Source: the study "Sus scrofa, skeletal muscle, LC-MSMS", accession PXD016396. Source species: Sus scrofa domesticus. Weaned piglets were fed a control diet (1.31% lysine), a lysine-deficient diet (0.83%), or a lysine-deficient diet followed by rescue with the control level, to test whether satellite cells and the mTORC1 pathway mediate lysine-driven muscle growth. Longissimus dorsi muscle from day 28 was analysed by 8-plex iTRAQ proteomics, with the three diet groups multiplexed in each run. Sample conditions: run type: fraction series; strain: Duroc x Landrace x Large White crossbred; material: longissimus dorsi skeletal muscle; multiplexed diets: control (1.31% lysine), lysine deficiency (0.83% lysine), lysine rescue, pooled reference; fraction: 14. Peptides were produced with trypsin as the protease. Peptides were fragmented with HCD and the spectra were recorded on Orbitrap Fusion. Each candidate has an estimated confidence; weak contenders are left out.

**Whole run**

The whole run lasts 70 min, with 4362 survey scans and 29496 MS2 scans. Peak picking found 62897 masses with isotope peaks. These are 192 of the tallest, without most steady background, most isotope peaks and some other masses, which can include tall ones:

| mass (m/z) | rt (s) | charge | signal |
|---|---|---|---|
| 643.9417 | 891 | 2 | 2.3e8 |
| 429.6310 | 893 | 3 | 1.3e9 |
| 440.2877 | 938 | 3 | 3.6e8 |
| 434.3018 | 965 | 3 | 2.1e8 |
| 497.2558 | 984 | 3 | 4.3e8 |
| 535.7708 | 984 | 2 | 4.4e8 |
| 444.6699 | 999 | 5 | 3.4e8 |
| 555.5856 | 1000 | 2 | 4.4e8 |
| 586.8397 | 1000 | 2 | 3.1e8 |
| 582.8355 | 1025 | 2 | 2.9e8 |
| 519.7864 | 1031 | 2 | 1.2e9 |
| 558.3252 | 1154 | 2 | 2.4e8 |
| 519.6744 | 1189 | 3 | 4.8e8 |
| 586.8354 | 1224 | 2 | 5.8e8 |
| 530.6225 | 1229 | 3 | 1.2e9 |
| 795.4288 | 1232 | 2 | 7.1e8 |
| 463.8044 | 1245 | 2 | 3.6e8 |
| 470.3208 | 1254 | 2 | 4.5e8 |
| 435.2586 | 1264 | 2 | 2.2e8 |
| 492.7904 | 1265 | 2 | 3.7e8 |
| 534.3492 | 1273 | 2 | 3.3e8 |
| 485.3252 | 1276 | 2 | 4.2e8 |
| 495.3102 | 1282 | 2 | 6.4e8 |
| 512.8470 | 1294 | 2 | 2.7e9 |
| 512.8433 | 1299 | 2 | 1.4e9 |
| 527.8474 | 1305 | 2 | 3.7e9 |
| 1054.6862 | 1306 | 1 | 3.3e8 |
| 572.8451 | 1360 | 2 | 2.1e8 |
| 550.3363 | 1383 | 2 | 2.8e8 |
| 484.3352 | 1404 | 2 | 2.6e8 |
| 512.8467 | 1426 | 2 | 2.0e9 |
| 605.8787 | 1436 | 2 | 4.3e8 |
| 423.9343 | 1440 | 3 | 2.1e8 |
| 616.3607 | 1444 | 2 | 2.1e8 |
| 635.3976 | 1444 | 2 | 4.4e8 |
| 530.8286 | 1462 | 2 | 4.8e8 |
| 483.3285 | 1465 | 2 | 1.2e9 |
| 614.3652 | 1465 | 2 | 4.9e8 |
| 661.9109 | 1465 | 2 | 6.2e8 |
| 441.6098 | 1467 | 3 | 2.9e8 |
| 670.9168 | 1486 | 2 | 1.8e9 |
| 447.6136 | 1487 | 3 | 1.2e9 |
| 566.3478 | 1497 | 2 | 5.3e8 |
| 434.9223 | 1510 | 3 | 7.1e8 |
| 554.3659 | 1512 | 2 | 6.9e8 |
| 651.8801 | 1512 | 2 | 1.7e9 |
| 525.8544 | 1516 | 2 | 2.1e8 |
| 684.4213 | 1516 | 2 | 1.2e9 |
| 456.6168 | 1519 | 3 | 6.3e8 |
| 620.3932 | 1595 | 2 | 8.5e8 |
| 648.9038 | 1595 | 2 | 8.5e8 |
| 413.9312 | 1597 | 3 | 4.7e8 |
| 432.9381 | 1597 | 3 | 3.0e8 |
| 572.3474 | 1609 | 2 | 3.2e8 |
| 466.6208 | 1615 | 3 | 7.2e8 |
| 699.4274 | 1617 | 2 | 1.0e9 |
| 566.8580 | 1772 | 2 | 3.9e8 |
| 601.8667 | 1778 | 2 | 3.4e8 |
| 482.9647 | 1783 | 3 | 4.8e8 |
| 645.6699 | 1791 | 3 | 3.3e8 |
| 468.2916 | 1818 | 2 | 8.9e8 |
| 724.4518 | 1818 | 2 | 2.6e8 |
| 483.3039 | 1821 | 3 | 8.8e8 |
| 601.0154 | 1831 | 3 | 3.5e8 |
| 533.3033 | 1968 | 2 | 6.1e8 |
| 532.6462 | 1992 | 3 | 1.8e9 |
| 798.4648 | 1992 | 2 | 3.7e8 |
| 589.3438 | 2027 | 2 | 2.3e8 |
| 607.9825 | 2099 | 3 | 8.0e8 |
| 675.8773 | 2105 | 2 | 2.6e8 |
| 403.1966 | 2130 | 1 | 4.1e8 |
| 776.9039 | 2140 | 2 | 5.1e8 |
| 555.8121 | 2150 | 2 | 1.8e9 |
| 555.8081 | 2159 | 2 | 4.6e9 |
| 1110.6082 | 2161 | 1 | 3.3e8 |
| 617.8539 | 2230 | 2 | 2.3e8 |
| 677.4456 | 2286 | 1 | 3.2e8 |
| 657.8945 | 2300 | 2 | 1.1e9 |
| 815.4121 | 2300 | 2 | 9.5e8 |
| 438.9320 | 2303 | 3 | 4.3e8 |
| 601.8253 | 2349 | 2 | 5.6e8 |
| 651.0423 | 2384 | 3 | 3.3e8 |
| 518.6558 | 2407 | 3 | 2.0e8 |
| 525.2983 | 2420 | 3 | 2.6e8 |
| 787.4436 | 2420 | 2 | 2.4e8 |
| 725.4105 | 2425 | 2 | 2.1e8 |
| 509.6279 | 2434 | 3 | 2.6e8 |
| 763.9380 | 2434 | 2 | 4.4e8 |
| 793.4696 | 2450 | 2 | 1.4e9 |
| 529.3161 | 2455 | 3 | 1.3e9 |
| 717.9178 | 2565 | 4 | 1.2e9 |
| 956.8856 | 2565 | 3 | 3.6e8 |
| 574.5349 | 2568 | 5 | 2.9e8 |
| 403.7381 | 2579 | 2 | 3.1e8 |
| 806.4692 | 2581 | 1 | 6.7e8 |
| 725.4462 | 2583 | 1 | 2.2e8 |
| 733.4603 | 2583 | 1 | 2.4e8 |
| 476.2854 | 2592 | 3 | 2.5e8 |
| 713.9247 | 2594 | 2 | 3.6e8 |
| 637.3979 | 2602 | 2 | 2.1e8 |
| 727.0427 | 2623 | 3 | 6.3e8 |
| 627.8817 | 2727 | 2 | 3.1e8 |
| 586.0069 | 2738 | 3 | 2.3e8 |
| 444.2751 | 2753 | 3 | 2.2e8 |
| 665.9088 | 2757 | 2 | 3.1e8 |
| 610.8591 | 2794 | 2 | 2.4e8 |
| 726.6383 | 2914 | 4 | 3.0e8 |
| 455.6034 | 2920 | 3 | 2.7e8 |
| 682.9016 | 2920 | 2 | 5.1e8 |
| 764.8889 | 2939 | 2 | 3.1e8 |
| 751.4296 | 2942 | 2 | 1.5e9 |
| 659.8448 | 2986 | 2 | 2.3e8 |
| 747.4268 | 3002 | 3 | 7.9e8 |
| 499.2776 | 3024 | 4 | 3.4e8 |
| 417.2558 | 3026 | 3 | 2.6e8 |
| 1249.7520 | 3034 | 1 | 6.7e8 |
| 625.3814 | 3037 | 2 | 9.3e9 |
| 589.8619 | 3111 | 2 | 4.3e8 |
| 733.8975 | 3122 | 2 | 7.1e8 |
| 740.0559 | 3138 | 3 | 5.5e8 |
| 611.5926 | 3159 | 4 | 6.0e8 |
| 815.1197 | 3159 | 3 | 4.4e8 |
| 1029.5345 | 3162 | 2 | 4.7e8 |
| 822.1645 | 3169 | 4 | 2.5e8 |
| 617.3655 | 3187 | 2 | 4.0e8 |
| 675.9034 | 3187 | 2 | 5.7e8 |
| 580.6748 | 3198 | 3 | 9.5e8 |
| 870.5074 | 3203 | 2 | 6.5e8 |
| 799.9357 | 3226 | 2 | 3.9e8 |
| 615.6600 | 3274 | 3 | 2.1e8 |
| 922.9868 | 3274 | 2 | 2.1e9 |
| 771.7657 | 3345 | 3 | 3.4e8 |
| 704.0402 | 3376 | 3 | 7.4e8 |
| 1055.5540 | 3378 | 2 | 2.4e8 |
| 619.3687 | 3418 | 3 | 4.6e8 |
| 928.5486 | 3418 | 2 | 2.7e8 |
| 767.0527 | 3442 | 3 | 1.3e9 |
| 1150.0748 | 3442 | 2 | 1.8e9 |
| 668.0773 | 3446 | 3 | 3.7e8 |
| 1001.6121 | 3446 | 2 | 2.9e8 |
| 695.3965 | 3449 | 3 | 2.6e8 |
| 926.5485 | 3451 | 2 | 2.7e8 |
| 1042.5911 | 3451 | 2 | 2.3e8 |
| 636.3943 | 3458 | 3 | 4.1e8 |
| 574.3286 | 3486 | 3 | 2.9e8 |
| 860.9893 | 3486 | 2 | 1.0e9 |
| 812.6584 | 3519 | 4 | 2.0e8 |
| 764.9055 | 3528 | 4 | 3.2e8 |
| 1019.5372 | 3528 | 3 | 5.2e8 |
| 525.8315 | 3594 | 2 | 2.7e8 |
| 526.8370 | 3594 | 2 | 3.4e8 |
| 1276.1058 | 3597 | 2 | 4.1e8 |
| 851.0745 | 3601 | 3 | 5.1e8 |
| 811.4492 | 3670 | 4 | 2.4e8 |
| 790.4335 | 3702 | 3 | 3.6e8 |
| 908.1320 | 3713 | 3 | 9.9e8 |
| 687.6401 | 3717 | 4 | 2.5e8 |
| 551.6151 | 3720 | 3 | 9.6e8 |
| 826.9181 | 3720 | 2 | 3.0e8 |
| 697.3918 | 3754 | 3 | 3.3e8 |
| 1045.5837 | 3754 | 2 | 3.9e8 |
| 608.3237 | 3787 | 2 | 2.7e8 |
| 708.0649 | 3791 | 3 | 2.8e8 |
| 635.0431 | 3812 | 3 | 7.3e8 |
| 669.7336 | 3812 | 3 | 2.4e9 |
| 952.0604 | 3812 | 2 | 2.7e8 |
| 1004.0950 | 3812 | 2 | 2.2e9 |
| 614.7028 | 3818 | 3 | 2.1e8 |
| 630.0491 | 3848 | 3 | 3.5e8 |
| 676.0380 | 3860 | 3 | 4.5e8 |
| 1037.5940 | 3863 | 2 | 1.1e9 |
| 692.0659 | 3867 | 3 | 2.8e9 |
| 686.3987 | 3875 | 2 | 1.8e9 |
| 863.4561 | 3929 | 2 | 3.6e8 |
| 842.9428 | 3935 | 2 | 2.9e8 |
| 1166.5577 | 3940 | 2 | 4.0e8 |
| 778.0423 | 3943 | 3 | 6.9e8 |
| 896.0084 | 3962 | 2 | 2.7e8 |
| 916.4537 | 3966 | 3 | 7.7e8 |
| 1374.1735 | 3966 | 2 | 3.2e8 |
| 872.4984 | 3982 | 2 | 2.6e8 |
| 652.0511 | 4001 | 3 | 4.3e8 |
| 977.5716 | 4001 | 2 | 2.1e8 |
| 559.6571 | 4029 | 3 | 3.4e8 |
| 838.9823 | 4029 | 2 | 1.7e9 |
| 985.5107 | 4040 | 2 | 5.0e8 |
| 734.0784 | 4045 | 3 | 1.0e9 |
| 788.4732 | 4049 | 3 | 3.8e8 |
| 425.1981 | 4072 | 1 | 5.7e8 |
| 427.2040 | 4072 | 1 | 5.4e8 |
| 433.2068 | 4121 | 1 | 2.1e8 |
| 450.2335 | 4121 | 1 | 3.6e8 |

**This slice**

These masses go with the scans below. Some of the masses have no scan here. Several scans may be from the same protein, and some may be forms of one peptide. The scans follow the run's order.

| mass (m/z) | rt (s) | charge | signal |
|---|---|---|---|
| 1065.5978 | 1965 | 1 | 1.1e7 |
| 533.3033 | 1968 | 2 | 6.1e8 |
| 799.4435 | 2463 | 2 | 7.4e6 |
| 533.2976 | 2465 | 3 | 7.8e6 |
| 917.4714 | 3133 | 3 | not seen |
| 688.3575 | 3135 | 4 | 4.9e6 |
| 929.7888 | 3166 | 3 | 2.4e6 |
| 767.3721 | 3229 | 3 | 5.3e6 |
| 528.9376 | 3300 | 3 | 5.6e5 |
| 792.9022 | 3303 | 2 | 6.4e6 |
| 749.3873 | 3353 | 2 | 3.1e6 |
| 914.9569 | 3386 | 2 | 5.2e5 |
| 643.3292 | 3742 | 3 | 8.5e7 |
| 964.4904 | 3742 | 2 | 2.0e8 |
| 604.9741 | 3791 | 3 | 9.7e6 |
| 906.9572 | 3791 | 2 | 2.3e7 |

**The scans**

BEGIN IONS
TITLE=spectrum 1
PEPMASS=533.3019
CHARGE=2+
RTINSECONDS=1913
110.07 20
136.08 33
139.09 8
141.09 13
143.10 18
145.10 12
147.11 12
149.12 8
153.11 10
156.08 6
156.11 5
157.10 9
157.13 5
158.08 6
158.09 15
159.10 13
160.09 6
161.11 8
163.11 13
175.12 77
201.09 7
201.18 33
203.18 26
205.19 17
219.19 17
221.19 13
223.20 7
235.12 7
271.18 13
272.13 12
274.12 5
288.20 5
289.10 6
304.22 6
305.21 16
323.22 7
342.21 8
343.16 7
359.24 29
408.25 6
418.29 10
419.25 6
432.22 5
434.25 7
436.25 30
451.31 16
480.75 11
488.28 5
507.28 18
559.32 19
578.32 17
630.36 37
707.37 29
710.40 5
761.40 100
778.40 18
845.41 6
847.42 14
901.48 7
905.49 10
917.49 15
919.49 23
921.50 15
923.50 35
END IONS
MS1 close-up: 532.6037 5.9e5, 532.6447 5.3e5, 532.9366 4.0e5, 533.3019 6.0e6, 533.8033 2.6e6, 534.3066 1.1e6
Annotated peaks: 158.09 [y1-NH3], 175.12 [y1], 271.18 [y2-NH3], 272.13 [int. AAE], 288.20 [y2], 342.21 [y3-NH3], 343.16 [int. AAEA], 359.24 [y3], 408.25 [a1], 436.25 [b1], 488.28 [y4], 507.28 [b2], 559.32 [y5], 578.32 [b3], 630.36 [y6], 707.37 [b4], 778.40 [b5]
Candidate sequences:
1. (+304.21)-MAAEALR | confident, 99%

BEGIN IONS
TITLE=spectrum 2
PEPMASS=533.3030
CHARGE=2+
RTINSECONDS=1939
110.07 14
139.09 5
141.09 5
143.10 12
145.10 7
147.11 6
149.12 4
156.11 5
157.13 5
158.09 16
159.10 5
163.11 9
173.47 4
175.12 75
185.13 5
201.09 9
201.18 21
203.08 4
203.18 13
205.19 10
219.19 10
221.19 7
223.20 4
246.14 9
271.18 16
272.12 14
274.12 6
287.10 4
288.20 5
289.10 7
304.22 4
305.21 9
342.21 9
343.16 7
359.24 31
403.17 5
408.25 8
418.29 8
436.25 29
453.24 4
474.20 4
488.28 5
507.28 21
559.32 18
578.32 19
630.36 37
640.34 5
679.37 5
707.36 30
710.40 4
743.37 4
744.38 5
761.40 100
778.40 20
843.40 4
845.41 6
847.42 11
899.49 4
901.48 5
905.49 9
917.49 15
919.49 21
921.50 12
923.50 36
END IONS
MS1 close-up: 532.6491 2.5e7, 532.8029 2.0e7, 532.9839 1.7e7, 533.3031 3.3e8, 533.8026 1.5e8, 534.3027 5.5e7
Same precursor as scan 1 and at about the same time. The peaks in common include that scan's b4, b5, y1, y2, y3, y4, y5 and y6.
Annotated peaks: 157.13 [int. AL-CO], 158.09 [y1-NH3], 175.12 [y1], 185.13 [int. AL], 201.09 [int. AE], 271.18 [y2-NH3], 272.12 [int. AAE], 288.20 [y2], 342.21 [y3-NH3], 343.16 [int. AAEA], 359.24 [y3], 408.25 [a1], 436.25 [b1], 488.28 [y4], 507.28 [b2], 559.32 [y5], 578.32 [b3], 630.36 [y6], 679.37 [a4], 707.36 [b4], 778.40 [b5]
Candidate sequences:
1. (+304.21)-MAAEALR | confident, 99%

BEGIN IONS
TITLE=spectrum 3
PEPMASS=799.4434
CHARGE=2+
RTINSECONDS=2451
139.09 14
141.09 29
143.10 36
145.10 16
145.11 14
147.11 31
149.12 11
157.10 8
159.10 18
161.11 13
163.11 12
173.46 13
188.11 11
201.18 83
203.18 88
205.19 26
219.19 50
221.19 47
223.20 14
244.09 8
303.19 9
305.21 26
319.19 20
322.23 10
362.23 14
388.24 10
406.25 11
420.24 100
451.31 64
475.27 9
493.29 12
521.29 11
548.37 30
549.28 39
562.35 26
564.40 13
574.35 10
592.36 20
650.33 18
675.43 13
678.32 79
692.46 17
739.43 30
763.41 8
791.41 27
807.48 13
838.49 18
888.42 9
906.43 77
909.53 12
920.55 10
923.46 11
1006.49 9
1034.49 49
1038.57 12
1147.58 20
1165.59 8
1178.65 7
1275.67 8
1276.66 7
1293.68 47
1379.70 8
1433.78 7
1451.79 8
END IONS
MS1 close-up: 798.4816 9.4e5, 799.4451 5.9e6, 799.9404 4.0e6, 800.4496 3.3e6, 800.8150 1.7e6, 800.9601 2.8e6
Annotated peaks: 420.24 [b1], 451.31 [y1], 521.29 [a2], 549.28 [b2], 564.40 [y2], 650.33 [a3], 675.43 [y3-NH3], 678.32 [b3], 692.46 [y3], 763.41 [a4], 791.41 [b4], 807.48 [y4], 888.42 [b5-H2O], 906.43 [b5], 1006.49 [a6], 1034.49 [b6], 1147.58 [b7], 1178.65 [y7]
Candidate sequences:
1. (+304.21)-DEEIDQLK(+304.21) | confident, 99%

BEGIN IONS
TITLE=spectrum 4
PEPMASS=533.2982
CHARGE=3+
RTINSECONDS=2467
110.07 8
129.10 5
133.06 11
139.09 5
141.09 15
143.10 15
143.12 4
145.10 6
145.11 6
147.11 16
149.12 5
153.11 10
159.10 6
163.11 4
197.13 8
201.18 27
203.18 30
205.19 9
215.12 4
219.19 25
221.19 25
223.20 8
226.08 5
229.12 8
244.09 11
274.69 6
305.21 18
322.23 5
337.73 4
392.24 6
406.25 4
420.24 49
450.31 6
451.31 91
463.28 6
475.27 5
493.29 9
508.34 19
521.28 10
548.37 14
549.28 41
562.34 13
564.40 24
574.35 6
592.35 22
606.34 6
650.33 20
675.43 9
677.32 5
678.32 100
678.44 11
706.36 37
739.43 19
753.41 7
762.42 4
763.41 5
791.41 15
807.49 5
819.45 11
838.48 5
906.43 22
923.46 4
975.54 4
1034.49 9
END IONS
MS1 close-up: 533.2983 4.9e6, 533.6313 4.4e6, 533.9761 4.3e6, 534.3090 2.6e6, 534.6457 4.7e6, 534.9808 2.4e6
The same neutral mass as scan 3, in a different charge state and at about the same time. Shared peaks include that scan's b2, b3, b4, b5, b6, y1, y2 and y4.
Annotated peaks: 229.12 [int. ID], 244.09 [int. DQ], 392.24 [a1], 420.24 [b1], 451.31 [y1], 521.28 [a2], 549.28 [b2], 564.40 [y2], 650.33 [a3], 675.43 [y3-NH3], 678.32 [b3], 763.41 [a4], 791.41 [b4], 807.49 [y4], 906.43 [b5], 1034.49 [b6]
Candidate sequences:
1. (+304.21)-DEEIDQLK(+304.21) | confident, 99%

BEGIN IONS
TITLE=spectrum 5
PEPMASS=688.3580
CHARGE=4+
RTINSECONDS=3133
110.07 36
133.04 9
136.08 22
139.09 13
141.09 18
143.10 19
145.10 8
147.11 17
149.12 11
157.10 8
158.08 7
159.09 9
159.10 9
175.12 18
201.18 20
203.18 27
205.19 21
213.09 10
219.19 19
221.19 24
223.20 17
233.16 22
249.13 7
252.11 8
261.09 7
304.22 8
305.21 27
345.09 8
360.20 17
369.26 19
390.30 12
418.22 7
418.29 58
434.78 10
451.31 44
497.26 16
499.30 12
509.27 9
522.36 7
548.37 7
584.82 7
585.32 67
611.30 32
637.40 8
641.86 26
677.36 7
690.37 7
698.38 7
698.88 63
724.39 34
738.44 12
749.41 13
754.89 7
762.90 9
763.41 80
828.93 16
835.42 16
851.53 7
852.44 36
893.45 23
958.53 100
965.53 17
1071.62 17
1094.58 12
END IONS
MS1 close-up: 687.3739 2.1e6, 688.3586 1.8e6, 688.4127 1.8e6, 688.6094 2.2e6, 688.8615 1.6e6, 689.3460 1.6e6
Annotated peaks: 110.07 [Imm-H], 175.12 [y1], 249.13 [y4(2+)], 252.11 [int. NH], 261.09 [int. ME], 360.20 [y3], 369.26 [b1(2+)], 418.22 [y7-NH3(2+)], 434.78 [b2(2+)], 497.26 [y4], 499.30 [b3(2+)], 585.32 [b5(2+)], 611.30 [y5], 641.86 [b6(2+)], 690.37 [b7-NH3(2+)], 698.88 [b7(2+)], 724.39 [y6], 754.89 [b8-NH3(2+)], 763.41 [b8(2+)], 828.93 [b9(2+)], 835.42 [y7-NH3], 851.53 [b2-NH3], 852.44 [y7], 893.45 [b10(2+)], 965.53 [y8], 1094.58 [y9]
Candidate sequences:
1. (+304.21)-K(+304.21)MEGDLNEMEIQLNHANR | confident, 99%

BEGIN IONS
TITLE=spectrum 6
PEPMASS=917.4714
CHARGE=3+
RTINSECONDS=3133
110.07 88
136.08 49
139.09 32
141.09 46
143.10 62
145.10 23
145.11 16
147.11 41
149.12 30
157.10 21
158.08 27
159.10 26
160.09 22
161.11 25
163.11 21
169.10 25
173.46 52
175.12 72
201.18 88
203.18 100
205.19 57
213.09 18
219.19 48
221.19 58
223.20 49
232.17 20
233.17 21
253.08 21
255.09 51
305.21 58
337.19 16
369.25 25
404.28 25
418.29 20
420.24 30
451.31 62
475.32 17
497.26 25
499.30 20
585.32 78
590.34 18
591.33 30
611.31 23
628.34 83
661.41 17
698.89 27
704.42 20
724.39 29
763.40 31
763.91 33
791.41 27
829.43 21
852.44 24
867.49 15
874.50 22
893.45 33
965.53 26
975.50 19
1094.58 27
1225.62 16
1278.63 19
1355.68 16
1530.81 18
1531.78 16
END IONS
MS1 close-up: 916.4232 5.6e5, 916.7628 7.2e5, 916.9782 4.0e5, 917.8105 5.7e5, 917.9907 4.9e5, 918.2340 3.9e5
Same neutral mass as scan 5, in a different charge state and at about the same time. Recurring here: that scan's b10(2+), y1, y4, y5, y6, y7, y8 and y9.
Annotated peaks: 110.07 [Imm-H], 175.12 [y1], 369.25 [b1(2+)], 497.26 [y4], 499.30 [b3(2+)], 585.32 [b5(2+)], 611.31 [y5], 698.89 [b7(2+)], 724.39 [y6], 763.40 [b8(2+)], 763.91 [b8(2+) M+1], 791.41 [y13(2+)], 852.44 [y7], 893.45 [b10(2+)], 965.53 [y8], 1094.58 [y9], 1225.62 [y10]
Candidate sequences:
1. (+304.21)-K(+304.21)MEGDLNEMEIQLNHANR | confident, 99%

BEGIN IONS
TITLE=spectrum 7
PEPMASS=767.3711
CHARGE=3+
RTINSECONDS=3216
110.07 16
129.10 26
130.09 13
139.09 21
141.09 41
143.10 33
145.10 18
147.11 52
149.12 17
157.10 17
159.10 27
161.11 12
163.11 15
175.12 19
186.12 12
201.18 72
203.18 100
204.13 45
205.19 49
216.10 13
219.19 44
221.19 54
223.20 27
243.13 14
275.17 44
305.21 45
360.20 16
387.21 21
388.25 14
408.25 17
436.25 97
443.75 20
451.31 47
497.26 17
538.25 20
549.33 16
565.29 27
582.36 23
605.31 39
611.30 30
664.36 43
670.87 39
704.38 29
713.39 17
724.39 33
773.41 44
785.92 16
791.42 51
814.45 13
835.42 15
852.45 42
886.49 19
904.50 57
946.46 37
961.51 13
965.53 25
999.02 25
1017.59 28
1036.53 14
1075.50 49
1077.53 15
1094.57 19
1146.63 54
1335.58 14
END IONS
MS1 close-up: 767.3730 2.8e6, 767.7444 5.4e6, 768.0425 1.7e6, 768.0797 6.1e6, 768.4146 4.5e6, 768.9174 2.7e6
Against scan 6, the neutral mass is about 450.30 Da lighter. Recurring here: that scan's y1, y4, y5, y6, y7, y8 and y9.
Annotated peaks: 110.07 [Imm-H], 175.12 [y1], 360.20 [y3], 408.25 [a1], 436.25 [b1], 497.26 [y4], 565.29 [b2], 611.30 [y5], 724.39 [y6], 835.42 [y7-NH3], 852.45 [y7], 946.46 [b6], 965.53 [y8], 1075.50 [b7], 1077.53 [y9-NH3], 1094.57 [y9], 1335.58 [b9]
Candidate sequences:
1. (+304.21)-MEGD(-18.01)LNEMEIQLNHANR | likely, 75%
2. other | unlikely, 25%

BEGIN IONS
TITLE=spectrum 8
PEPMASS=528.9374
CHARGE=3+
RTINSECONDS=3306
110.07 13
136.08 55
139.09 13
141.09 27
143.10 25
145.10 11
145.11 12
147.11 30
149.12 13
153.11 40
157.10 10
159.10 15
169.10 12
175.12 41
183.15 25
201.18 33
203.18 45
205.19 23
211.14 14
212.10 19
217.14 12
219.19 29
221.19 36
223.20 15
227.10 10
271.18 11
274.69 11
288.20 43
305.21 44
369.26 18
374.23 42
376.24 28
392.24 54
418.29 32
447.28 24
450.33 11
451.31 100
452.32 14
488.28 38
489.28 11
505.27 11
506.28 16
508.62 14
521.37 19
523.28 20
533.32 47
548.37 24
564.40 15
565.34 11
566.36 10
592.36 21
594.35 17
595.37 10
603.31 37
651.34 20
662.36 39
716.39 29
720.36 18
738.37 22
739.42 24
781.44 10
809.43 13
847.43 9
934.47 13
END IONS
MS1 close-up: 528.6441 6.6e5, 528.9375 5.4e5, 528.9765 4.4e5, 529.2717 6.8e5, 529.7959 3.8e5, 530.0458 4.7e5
Annotated peaks: 175.12 [y1], 271.18 [y2-NH3], 288.20 [y2], 392.24 [b1], 488.28 [y4], 505.27 [b2-H2O], 523.28 [b2], 603.31 [y5], 651.34 [b3], 716.39 [y6], 720.36 [b4-H2O], 738.37 [b4], 847.43 [y7], 934.47 [y8]
Candidate sequences:
1. (+304.21)-SMQSMLDAEIR | confident, 99%

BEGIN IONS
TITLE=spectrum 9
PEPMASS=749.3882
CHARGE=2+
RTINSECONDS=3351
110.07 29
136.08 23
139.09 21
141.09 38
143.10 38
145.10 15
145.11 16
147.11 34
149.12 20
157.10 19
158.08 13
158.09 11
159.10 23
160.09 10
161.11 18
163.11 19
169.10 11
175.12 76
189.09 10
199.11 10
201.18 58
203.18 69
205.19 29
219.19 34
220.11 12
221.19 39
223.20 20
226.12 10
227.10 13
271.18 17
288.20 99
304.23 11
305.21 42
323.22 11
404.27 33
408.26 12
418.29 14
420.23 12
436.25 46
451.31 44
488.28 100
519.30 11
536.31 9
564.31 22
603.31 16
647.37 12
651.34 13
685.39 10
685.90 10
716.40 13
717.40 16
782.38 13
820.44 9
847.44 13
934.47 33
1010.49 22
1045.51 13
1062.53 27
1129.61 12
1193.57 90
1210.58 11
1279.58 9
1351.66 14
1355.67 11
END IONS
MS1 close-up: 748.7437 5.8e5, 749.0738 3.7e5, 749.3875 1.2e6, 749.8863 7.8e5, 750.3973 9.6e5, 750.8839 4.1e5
Against scan 8, this peptide measures about 87.03 Da lighter. Shared peaks include that scan's y1, y2, y4, y5, y6, y7 and y8. Shifted by that mass: that scan's b2 to 436.25 (b1 here), b3 to 564.31 (b2 here), b4 to 651.34 (b3 here).
Annotated peaks: 158.09 [y1-NH3], 175.12 [y1], 271.18 [y2-NH3], 288.20 [y2], 408.26 [a1], 436.25 [b1], 488.28 [y4], 536.31 [a2], 564.31 [b2], 603.31 [y5], 651.34 [b3], 716.40 [y6], 782.38 [b4], 847.44 [y7], 934.47 [y8], 1010.49 [b6], 1045.51 [y9-NH3], 1062.53 [y9], 1193.57 [b8-NH3], 1210.58 [b8]
Candidate sequences:
1. (+304.21)-MQSMLDAEIR | confident, 99%

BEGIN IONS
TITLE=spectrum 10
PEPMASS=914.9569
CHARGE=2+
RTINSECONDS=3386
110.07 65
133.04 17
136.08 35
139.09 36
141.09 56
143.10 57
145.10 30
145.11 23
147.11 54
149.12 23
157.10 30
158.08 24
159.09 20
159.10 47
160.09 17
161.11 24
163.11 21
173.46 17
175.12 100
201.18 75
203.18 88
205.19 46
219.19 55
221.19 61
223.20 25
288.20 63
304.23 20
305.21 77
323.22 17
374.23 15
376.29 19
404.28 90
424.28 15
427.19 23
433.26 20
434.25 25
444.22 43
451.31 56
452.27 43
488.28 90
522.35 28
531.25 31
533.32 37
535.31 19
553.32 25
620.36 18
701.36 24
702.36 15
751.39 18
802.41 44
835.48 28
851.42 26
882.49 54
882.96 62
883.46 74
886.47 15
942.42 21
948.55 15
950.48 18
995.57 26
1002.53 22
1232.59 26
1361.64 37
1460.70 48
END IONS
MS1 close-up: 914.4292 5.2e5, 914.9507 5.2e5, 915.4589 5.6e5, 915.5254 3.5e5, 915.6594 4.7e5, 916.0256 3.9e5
Compared with scan 8, this peptide measures about 244.11 Da heavier. Recurring here: scan 8's y1, y2 and y4.
Annotated peaks: 175.12 [y1], 288.20 [y2], 376.29 [a1], 404.28 [b1], 488.28 [y4], 531.25 [y9-NH3(2+)], 533.32 [b2], 620.36 [b3], 751.39 [b4], 882.96 [precursor-CH4SO(2+)], 883.46 [precursor-CH4SO(2+) M+1], 886.47 [y8-CH4SO], 950.48 [y8], 1232.59 [y11-CH4SO], 1361.64 [y12-CH4SO]
Candidate sequences:
1. (+304.21)-VESMQSM(+15.99)LDAEIR | likely, 75%
2. (+304.21)-VESM(+15.99)QSMLDAEIR | unlikely, 20%

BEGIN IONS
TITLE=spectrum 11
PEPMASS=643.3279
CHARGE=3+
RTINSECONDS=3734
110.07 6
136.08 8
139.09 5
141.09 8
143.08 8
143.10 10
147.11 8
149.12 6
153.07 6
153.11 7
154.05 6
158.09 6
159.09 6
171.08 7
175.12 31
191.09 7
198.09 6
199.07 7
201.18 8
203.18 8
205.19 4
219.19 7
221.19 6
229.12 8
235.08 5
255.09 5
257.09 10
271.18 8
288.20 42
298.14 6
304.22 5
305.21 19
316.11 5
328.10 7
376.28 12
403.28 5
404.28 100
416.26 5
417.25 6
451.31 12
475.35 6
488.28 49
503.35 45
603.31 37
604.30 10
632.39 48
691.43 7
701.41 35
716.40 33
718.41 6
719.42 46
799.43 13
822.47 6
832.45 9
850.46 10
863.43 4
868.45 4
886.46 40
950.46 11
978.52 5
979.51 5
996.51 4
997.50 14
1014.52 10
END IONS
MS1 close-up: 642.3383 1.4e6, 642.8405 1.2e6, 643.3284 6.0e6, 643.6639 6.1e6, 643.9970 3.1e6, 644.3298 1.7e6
Against scan 8, the neutral mass is about 343.17 Da heavier. The peaks in common include that scan's y1, y2, y4, y5 and y6.
Annotated peaks: 158.09 [y1-NH3], 175.12 [y1], 229.12 [int. VE], 235.08 [int. SM(+15.99)], 271.18 [y2-NH3], 288.20 [y2], 316.11 [int. DAE], 376.28 [a1], 404.28 [b1], 417.25 [y3], 475.35 [a2], 488.28 [y4], 503.35 [b2], 603.31 [y5], 632.39 [b3], 691.43 [a4], 701.41 [b4-H2O], 716.40 [y6], 719.42 [b4], 799.43 [y7-CH4SO], 822.47 [a5], 832.45 [b5-H2O], 850.46 [b5], 863.43 [y7], 886.46 [y8-CH4SO], 950.46 [y8], 978.52 [b6], 1014.52 [y9-CH4SO]
Candidate sequences:
1. (+304.21)-VVESMQSM(+15.99)LDAEIR | confident, 99%

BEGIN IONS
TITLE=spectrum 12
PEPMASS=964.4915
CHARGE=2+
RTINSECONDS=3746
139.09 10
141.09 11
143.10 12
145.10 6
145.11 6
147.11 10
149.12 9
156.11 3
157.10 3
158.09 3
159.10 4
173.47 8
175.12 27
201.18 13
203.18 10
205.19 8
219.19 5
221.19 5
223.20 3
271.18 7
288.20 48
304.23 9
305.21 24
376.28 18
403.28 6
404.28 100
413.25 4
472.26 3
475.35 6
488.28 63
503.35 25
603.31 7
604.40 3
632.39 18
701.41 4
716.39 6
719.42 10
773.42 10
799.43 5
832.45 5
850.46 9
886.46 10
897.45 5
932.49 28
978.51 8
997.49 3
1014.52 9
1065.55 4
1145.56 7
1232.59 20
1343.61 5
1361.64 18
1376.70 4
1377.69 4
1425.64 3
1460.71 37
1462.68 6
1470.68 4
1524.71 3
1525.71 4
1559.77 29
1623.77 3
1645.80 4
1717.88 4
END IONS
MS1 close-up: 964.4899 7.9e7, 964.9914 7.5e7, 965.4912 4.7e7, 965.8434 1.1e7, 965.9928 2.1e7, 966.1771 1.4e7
The same neutral mass as scan 11, at another charge and at about the same time. Recurring here: scan 11's b4, b5, b6, y1, y2, y4, y5 and y6.
Annotated peaks: 158.09 [y1-NH3], 175.12 [y1], 271.18 [y2-NH3], 288.20 [y2], 376.28 [a1], 404.28 [b1], 475.35 [a2], 488.28 [y4], 503.35 [b2], 603.31 [y5], 604.40 [a3], 632.39 [b3], 701.41 [b4-H2O], 716.39 [y6], 719.42 [b4], 799.43 [y7-CH4SO], 832.45 [b5-H2O], 850.46 [b5], 886.46 [y8-CH4SO], 932.49 [precursor-CH4SO(2+)], 978.51 [b6], 1014.52 [y9-CH4SO], 1065.55 [b7], 1145.56 [y10-CH4SO], 1232.59 [y11-CH4SO], 1376.70 [b10-CH4SO], 1425.64 [y12], 1524.71 [y13], 1525.71 [y13 M+1], 1623.77 [b12-NH3]
Candidate sequences:
1. (+304.21)-VVESMQSM(+15.99)LDAEIR | confident, 99%

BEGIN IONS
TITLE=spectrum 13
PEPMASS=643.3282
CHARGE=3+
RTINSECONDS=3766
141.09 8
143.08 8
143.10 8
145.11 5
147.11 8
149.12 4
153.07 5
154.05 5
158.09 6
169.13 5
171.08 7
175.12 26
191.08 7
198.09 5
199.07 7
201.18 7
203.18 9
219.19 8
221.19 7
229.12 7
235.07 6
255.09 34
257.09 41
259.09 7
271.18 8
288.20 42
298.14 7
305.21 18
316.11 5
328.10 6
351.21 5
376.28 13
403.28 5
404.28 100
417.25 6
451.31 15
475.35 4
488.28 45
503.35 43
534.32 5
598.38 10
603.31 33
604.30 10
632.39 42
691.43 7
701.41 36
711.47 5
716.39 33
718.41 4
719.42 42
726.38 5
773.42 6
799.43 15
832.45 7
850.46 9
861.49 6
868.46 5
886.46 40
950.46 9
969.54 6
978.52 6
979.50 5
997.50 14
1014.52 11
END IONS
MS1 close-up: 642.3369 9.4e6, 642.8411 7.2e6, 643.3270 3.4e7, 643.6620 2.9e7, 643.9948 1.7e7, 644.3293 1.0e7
The same precursor as scan 11. Shared peaks include scan 11's b6, y1, y2, y3, y4, y5, y6 and y8.
Annotated peaks: 158.09 [y1-NH3], 175.12 [y1], 229.12 [int. VE], 235.07 [int. SM(+15.99)], 271.18 [y2-NH3], 288.20 [y2], 316.11 [int. DAE], 376.28 [a1], 404.28 [b1], 417.25 [y3], 475.35 [a2], 488.28 [y4], 503.35 [b2], 603.31 [y5], 632.39 [b3], 691.43 [a4], 701.41 [b4-H2O], 716.39 [y6], 719.42 [b4], 799.43 [y7-CH4SO], 832.45 [b5-H2O], 850.46 [b5], 886.46 [y8-CH4SO], 950.46 [y8], 978.52 [b6], 1014.52 [y9-CH4SO]
Candidate sequences:
1. (+304.21)-VVESMQSM(+15.99)LDAEIR | confident, 99%

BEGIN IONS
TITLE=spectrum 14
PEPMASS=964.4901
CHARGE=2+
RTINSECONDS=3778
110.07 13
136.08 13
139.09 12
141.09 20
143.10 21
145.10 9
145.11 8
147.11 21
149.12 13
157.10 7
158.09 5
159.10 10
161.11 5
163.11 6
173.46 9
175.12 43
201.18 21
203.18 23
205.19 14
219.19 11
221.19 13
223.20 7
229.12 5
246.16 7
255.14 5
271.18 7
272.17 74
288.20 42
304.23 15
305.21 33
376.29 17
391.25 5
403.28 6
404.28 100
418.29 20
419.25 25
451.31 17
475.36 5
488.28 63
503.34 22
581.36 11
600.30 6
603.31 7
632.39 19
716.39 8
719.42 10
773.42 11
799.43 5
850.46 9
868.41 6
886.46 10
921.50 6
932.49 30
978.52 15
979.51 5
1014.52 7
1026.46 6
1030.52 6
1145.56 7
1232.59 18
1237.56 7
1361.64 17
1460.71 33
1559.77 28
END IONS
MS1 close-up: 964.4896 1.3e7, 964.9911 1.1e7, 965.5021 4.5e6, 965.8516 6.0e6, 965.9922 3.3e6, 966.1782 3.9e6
Same precursor as scan 12. Recurring here: scan 12's b4, b5, b6, y1, y2, y4, y5 and y6.
Annotated peaks: 158.09 [y1-NH3], 175.12 [y1], 271.18 [y2-NH3], 288.20 [y2], 376.29 [a1], 404.28 [b1], 475.36 [a2], 488.28 [y4], 503.34 [b2], 603.31 [y5], 632.39 [b3], 716.39 [y6], 719.42 [b4], 799.43 [y7-CH4SO], 850.46 [b5], 886.46 [y8-CH4SO], 932.49 [precursor-CH4SO(2+)], 978.52 [b6], 1014.52 [y9-CH4SO], 1145.56 [y10-CH4SO], 1232.59 [y11-CH4SO], 1361.64 [y12-CH4SO], 1460.71 [y13-CH4SO]
Candidate sequences:
1. (+304.21)-VVESMQSM(+15.99)LDAEIR | confident, 98%

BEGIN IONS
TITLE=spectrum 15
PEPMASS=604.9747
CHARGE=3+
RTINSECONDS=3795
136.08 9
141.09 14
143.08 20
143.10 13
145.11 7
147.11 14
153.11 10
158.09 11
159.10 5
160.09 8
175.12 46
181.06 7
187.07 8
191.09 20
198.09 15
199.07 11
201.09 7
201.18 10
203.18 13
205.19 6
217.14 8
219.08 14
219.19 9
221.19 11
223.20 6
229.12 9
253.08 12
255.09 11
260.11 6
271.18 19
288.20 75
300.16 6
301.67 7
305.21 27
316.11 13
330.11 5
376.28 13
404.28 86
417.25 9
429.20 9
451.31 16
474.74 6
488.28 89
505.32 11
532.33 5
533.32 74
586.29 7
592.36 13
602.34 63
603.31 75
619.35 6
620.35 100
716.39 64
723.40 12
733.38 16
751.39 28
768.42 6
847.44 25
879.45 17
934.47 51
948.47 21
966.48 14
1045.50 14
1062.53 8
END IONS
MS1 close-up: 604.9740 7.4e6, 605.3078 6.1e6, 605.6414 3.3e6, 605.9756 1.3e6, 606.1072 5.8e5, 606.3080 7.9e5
Relative to scan 8, this peptide measures about 228.11 Da heavier. Shared peaks include scan 8's y1, y2, y4, y5, y6, y7 and y8. Shifted by that mass: scan 8's b1 to 620.35 (b3 here), b2 to 751.39 (b4 here), b3 to 879.45 (b5 here), b4 to 966.48 (b6 here).
Annotated peaks: 158.09 [y1-NH3], 175.12 [y1], 187.07 [int. DA], 191.09 [int. SM-CO], 201.09 [int. AE], 219.08 [int. SM], 229.12 [int. LD], 260.11 [int. MQ], 271.18 [y2-NH3], 288.20 [y2], 300.16 [int. LDA], 316.11 [int. DAE], 376.28 [a1], 417.25 [y3], 429.20 [int. LDAE], 488.28 [y4], 533.32 [b2], 586.29 [y5-NH3], 592.36 [a3], 602.34 [b3-H2O], 603.31 [y5], 620.35 [b3], 716.39 [y6], 723.40 [a4], 733.38 [b4-H2O], 751.39 [b4], 847.44 [y7], 879.45 [b5], 934.47 [y8], 948.47 [b6-H2O], 966.48 [b6], 1045.50 [y9-NH3], 1062.53 [y9]
Candidate sequences:
1. (+304.21)-VESMQSMLDAEIR | confident, 99%

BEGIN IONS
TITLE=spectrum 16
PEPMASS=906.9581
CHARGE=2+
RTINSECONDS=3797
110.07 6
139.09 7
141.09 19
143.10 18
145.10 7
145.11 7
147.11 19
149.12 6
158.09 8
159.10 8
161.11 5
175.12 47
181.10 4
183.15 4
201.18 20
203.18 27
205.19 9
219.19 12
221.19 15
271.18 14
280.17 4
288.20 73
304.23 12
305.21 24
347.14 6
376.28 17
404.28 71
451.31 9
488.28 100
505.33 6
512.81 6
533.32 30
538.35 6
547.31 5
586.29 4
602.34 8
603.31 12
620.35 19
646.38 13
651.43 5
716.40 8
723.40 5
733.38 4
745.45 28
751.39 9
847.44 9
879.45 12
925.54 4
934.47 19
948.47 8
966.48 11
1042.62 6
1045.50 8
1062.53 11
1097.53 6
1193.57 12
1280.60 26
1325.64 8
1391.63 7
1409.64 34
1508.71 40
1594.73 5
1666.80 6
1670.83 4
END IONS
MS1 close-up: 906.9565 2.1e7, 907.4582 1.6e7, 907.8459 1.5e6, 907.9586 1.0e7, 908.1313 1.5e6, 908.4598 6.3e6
The same neutral mass as scan 15, at another charge and at about the same time. The peaks in common include scan 15's y1, y2, y4, y5, y6, y7, y8 and y9.
Annotated peaks: 158.09 [y1-NH3], 175.12 [y1], 271.18 [y2-NH3], 288.20 [y2], 347.14 [int. SMQ], 376.28 [a1], 404.28 [b1], 488.28 [y4], 505.33 [a2], 533.32 [b2], 586.29 [y5-NH3], 602.34 [b3-H2O], 603.31 [y5], 620.35 [b3], 716.40 [y6], 723.40 [a4], 733.38 [b4-H2O], 751.39 [b4], 847.44 [y7], 879.45 [b5], 934.47 [y8], 948.47 [b6-H2O], 966.48 [b6], 1045.50 [y9-NH3], 1062.53 [y9], 1097.53 [b7], 1193.57 [y10], 1280.60 [y11], 1325.64 [b9], 1391.63 [y12-H2O], 1409.64 [y12]
Candidate sequences:
1. (+304.21)-VESMQSMLDAEIR | confident, 99%

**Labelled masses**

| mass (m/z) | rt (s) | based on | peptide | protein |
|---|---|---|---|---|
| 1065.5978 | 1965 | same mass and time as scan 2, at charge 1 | (+304.21)-MAAEALR | MYH1 (or a close relative) |
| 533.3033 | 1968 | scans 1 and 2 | (+304.21)-MAAEALR | MYH1 (or a close relative) |
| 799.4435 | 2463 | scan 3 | (+304.21)-DEEIDQLK(+304.21) | MYH1 (or a close relative) |
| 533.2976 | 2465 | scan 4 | (+304.21)-DEEIDQLK(+304.21) | MYH1 (or a close relative) |
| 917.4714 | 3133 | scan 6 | (+304.21)-K(+304.21)MEGDLNEMEIQLNHANR | MYH1 (or a close relative) |
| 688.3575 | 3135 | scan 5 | (+304.21)-K(+304.21)MEGDLNEMEIQLNHANR | MYH1 (or a close relative) |
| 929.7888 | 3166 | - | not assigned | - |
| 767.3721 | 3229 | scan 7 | (+304.21)-MEGD(-18.01)LNEMEIQLNHANR (uncertain) | MYH1 (or a close relative), if the peptide is right |
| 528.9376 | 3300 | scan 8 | (+304.21)-SMQSMLDAEIR | MYH1 (or a close relative) |
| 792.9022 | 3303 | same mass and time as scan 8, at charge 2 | (+304.21)-SMQSMLDAEIR | MYH1 (or a close relative) |
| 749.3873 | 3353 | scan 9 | (+304.21)-MQSMLDAEIR | MYH1 (or a close relative) |
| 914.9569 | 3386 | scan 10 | (+304.21)-VESMQSM(+15.99)LDAEIR (site uncertain) | MYH1 (or a close relative) |
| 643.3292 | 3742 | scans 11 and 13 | (+304.21)-VVESMQSM(+15.99)LDAEIR | MYH1 (or a close relative) |
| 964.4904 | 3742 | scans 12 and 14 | (+304.21)-VVESMQSM(+15.99)LDAEIR | MYH1 (or a close relative) |
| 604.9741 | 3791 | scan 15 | (+304.21)-VESMQSMLDAEIR | MYH1 (or a close relative) |
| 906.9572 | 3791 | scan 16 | (+304.21)-VESMQSMLDAEIR | MYH1 (or a close relative) |

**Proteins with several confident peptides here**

- Scans 1, 2, 3, 4, 5, 6, 8, 9, 10, 11, 12, 13, 14, 15 and 16: 7 peptides of Myosin-1 (MYH1, Q9TV61). These scans cover residues 1584-1591, 1597-1610 and 1621-1645 of its 1939 residues. Each could also come from a close relative. Scan 7 may belong here too.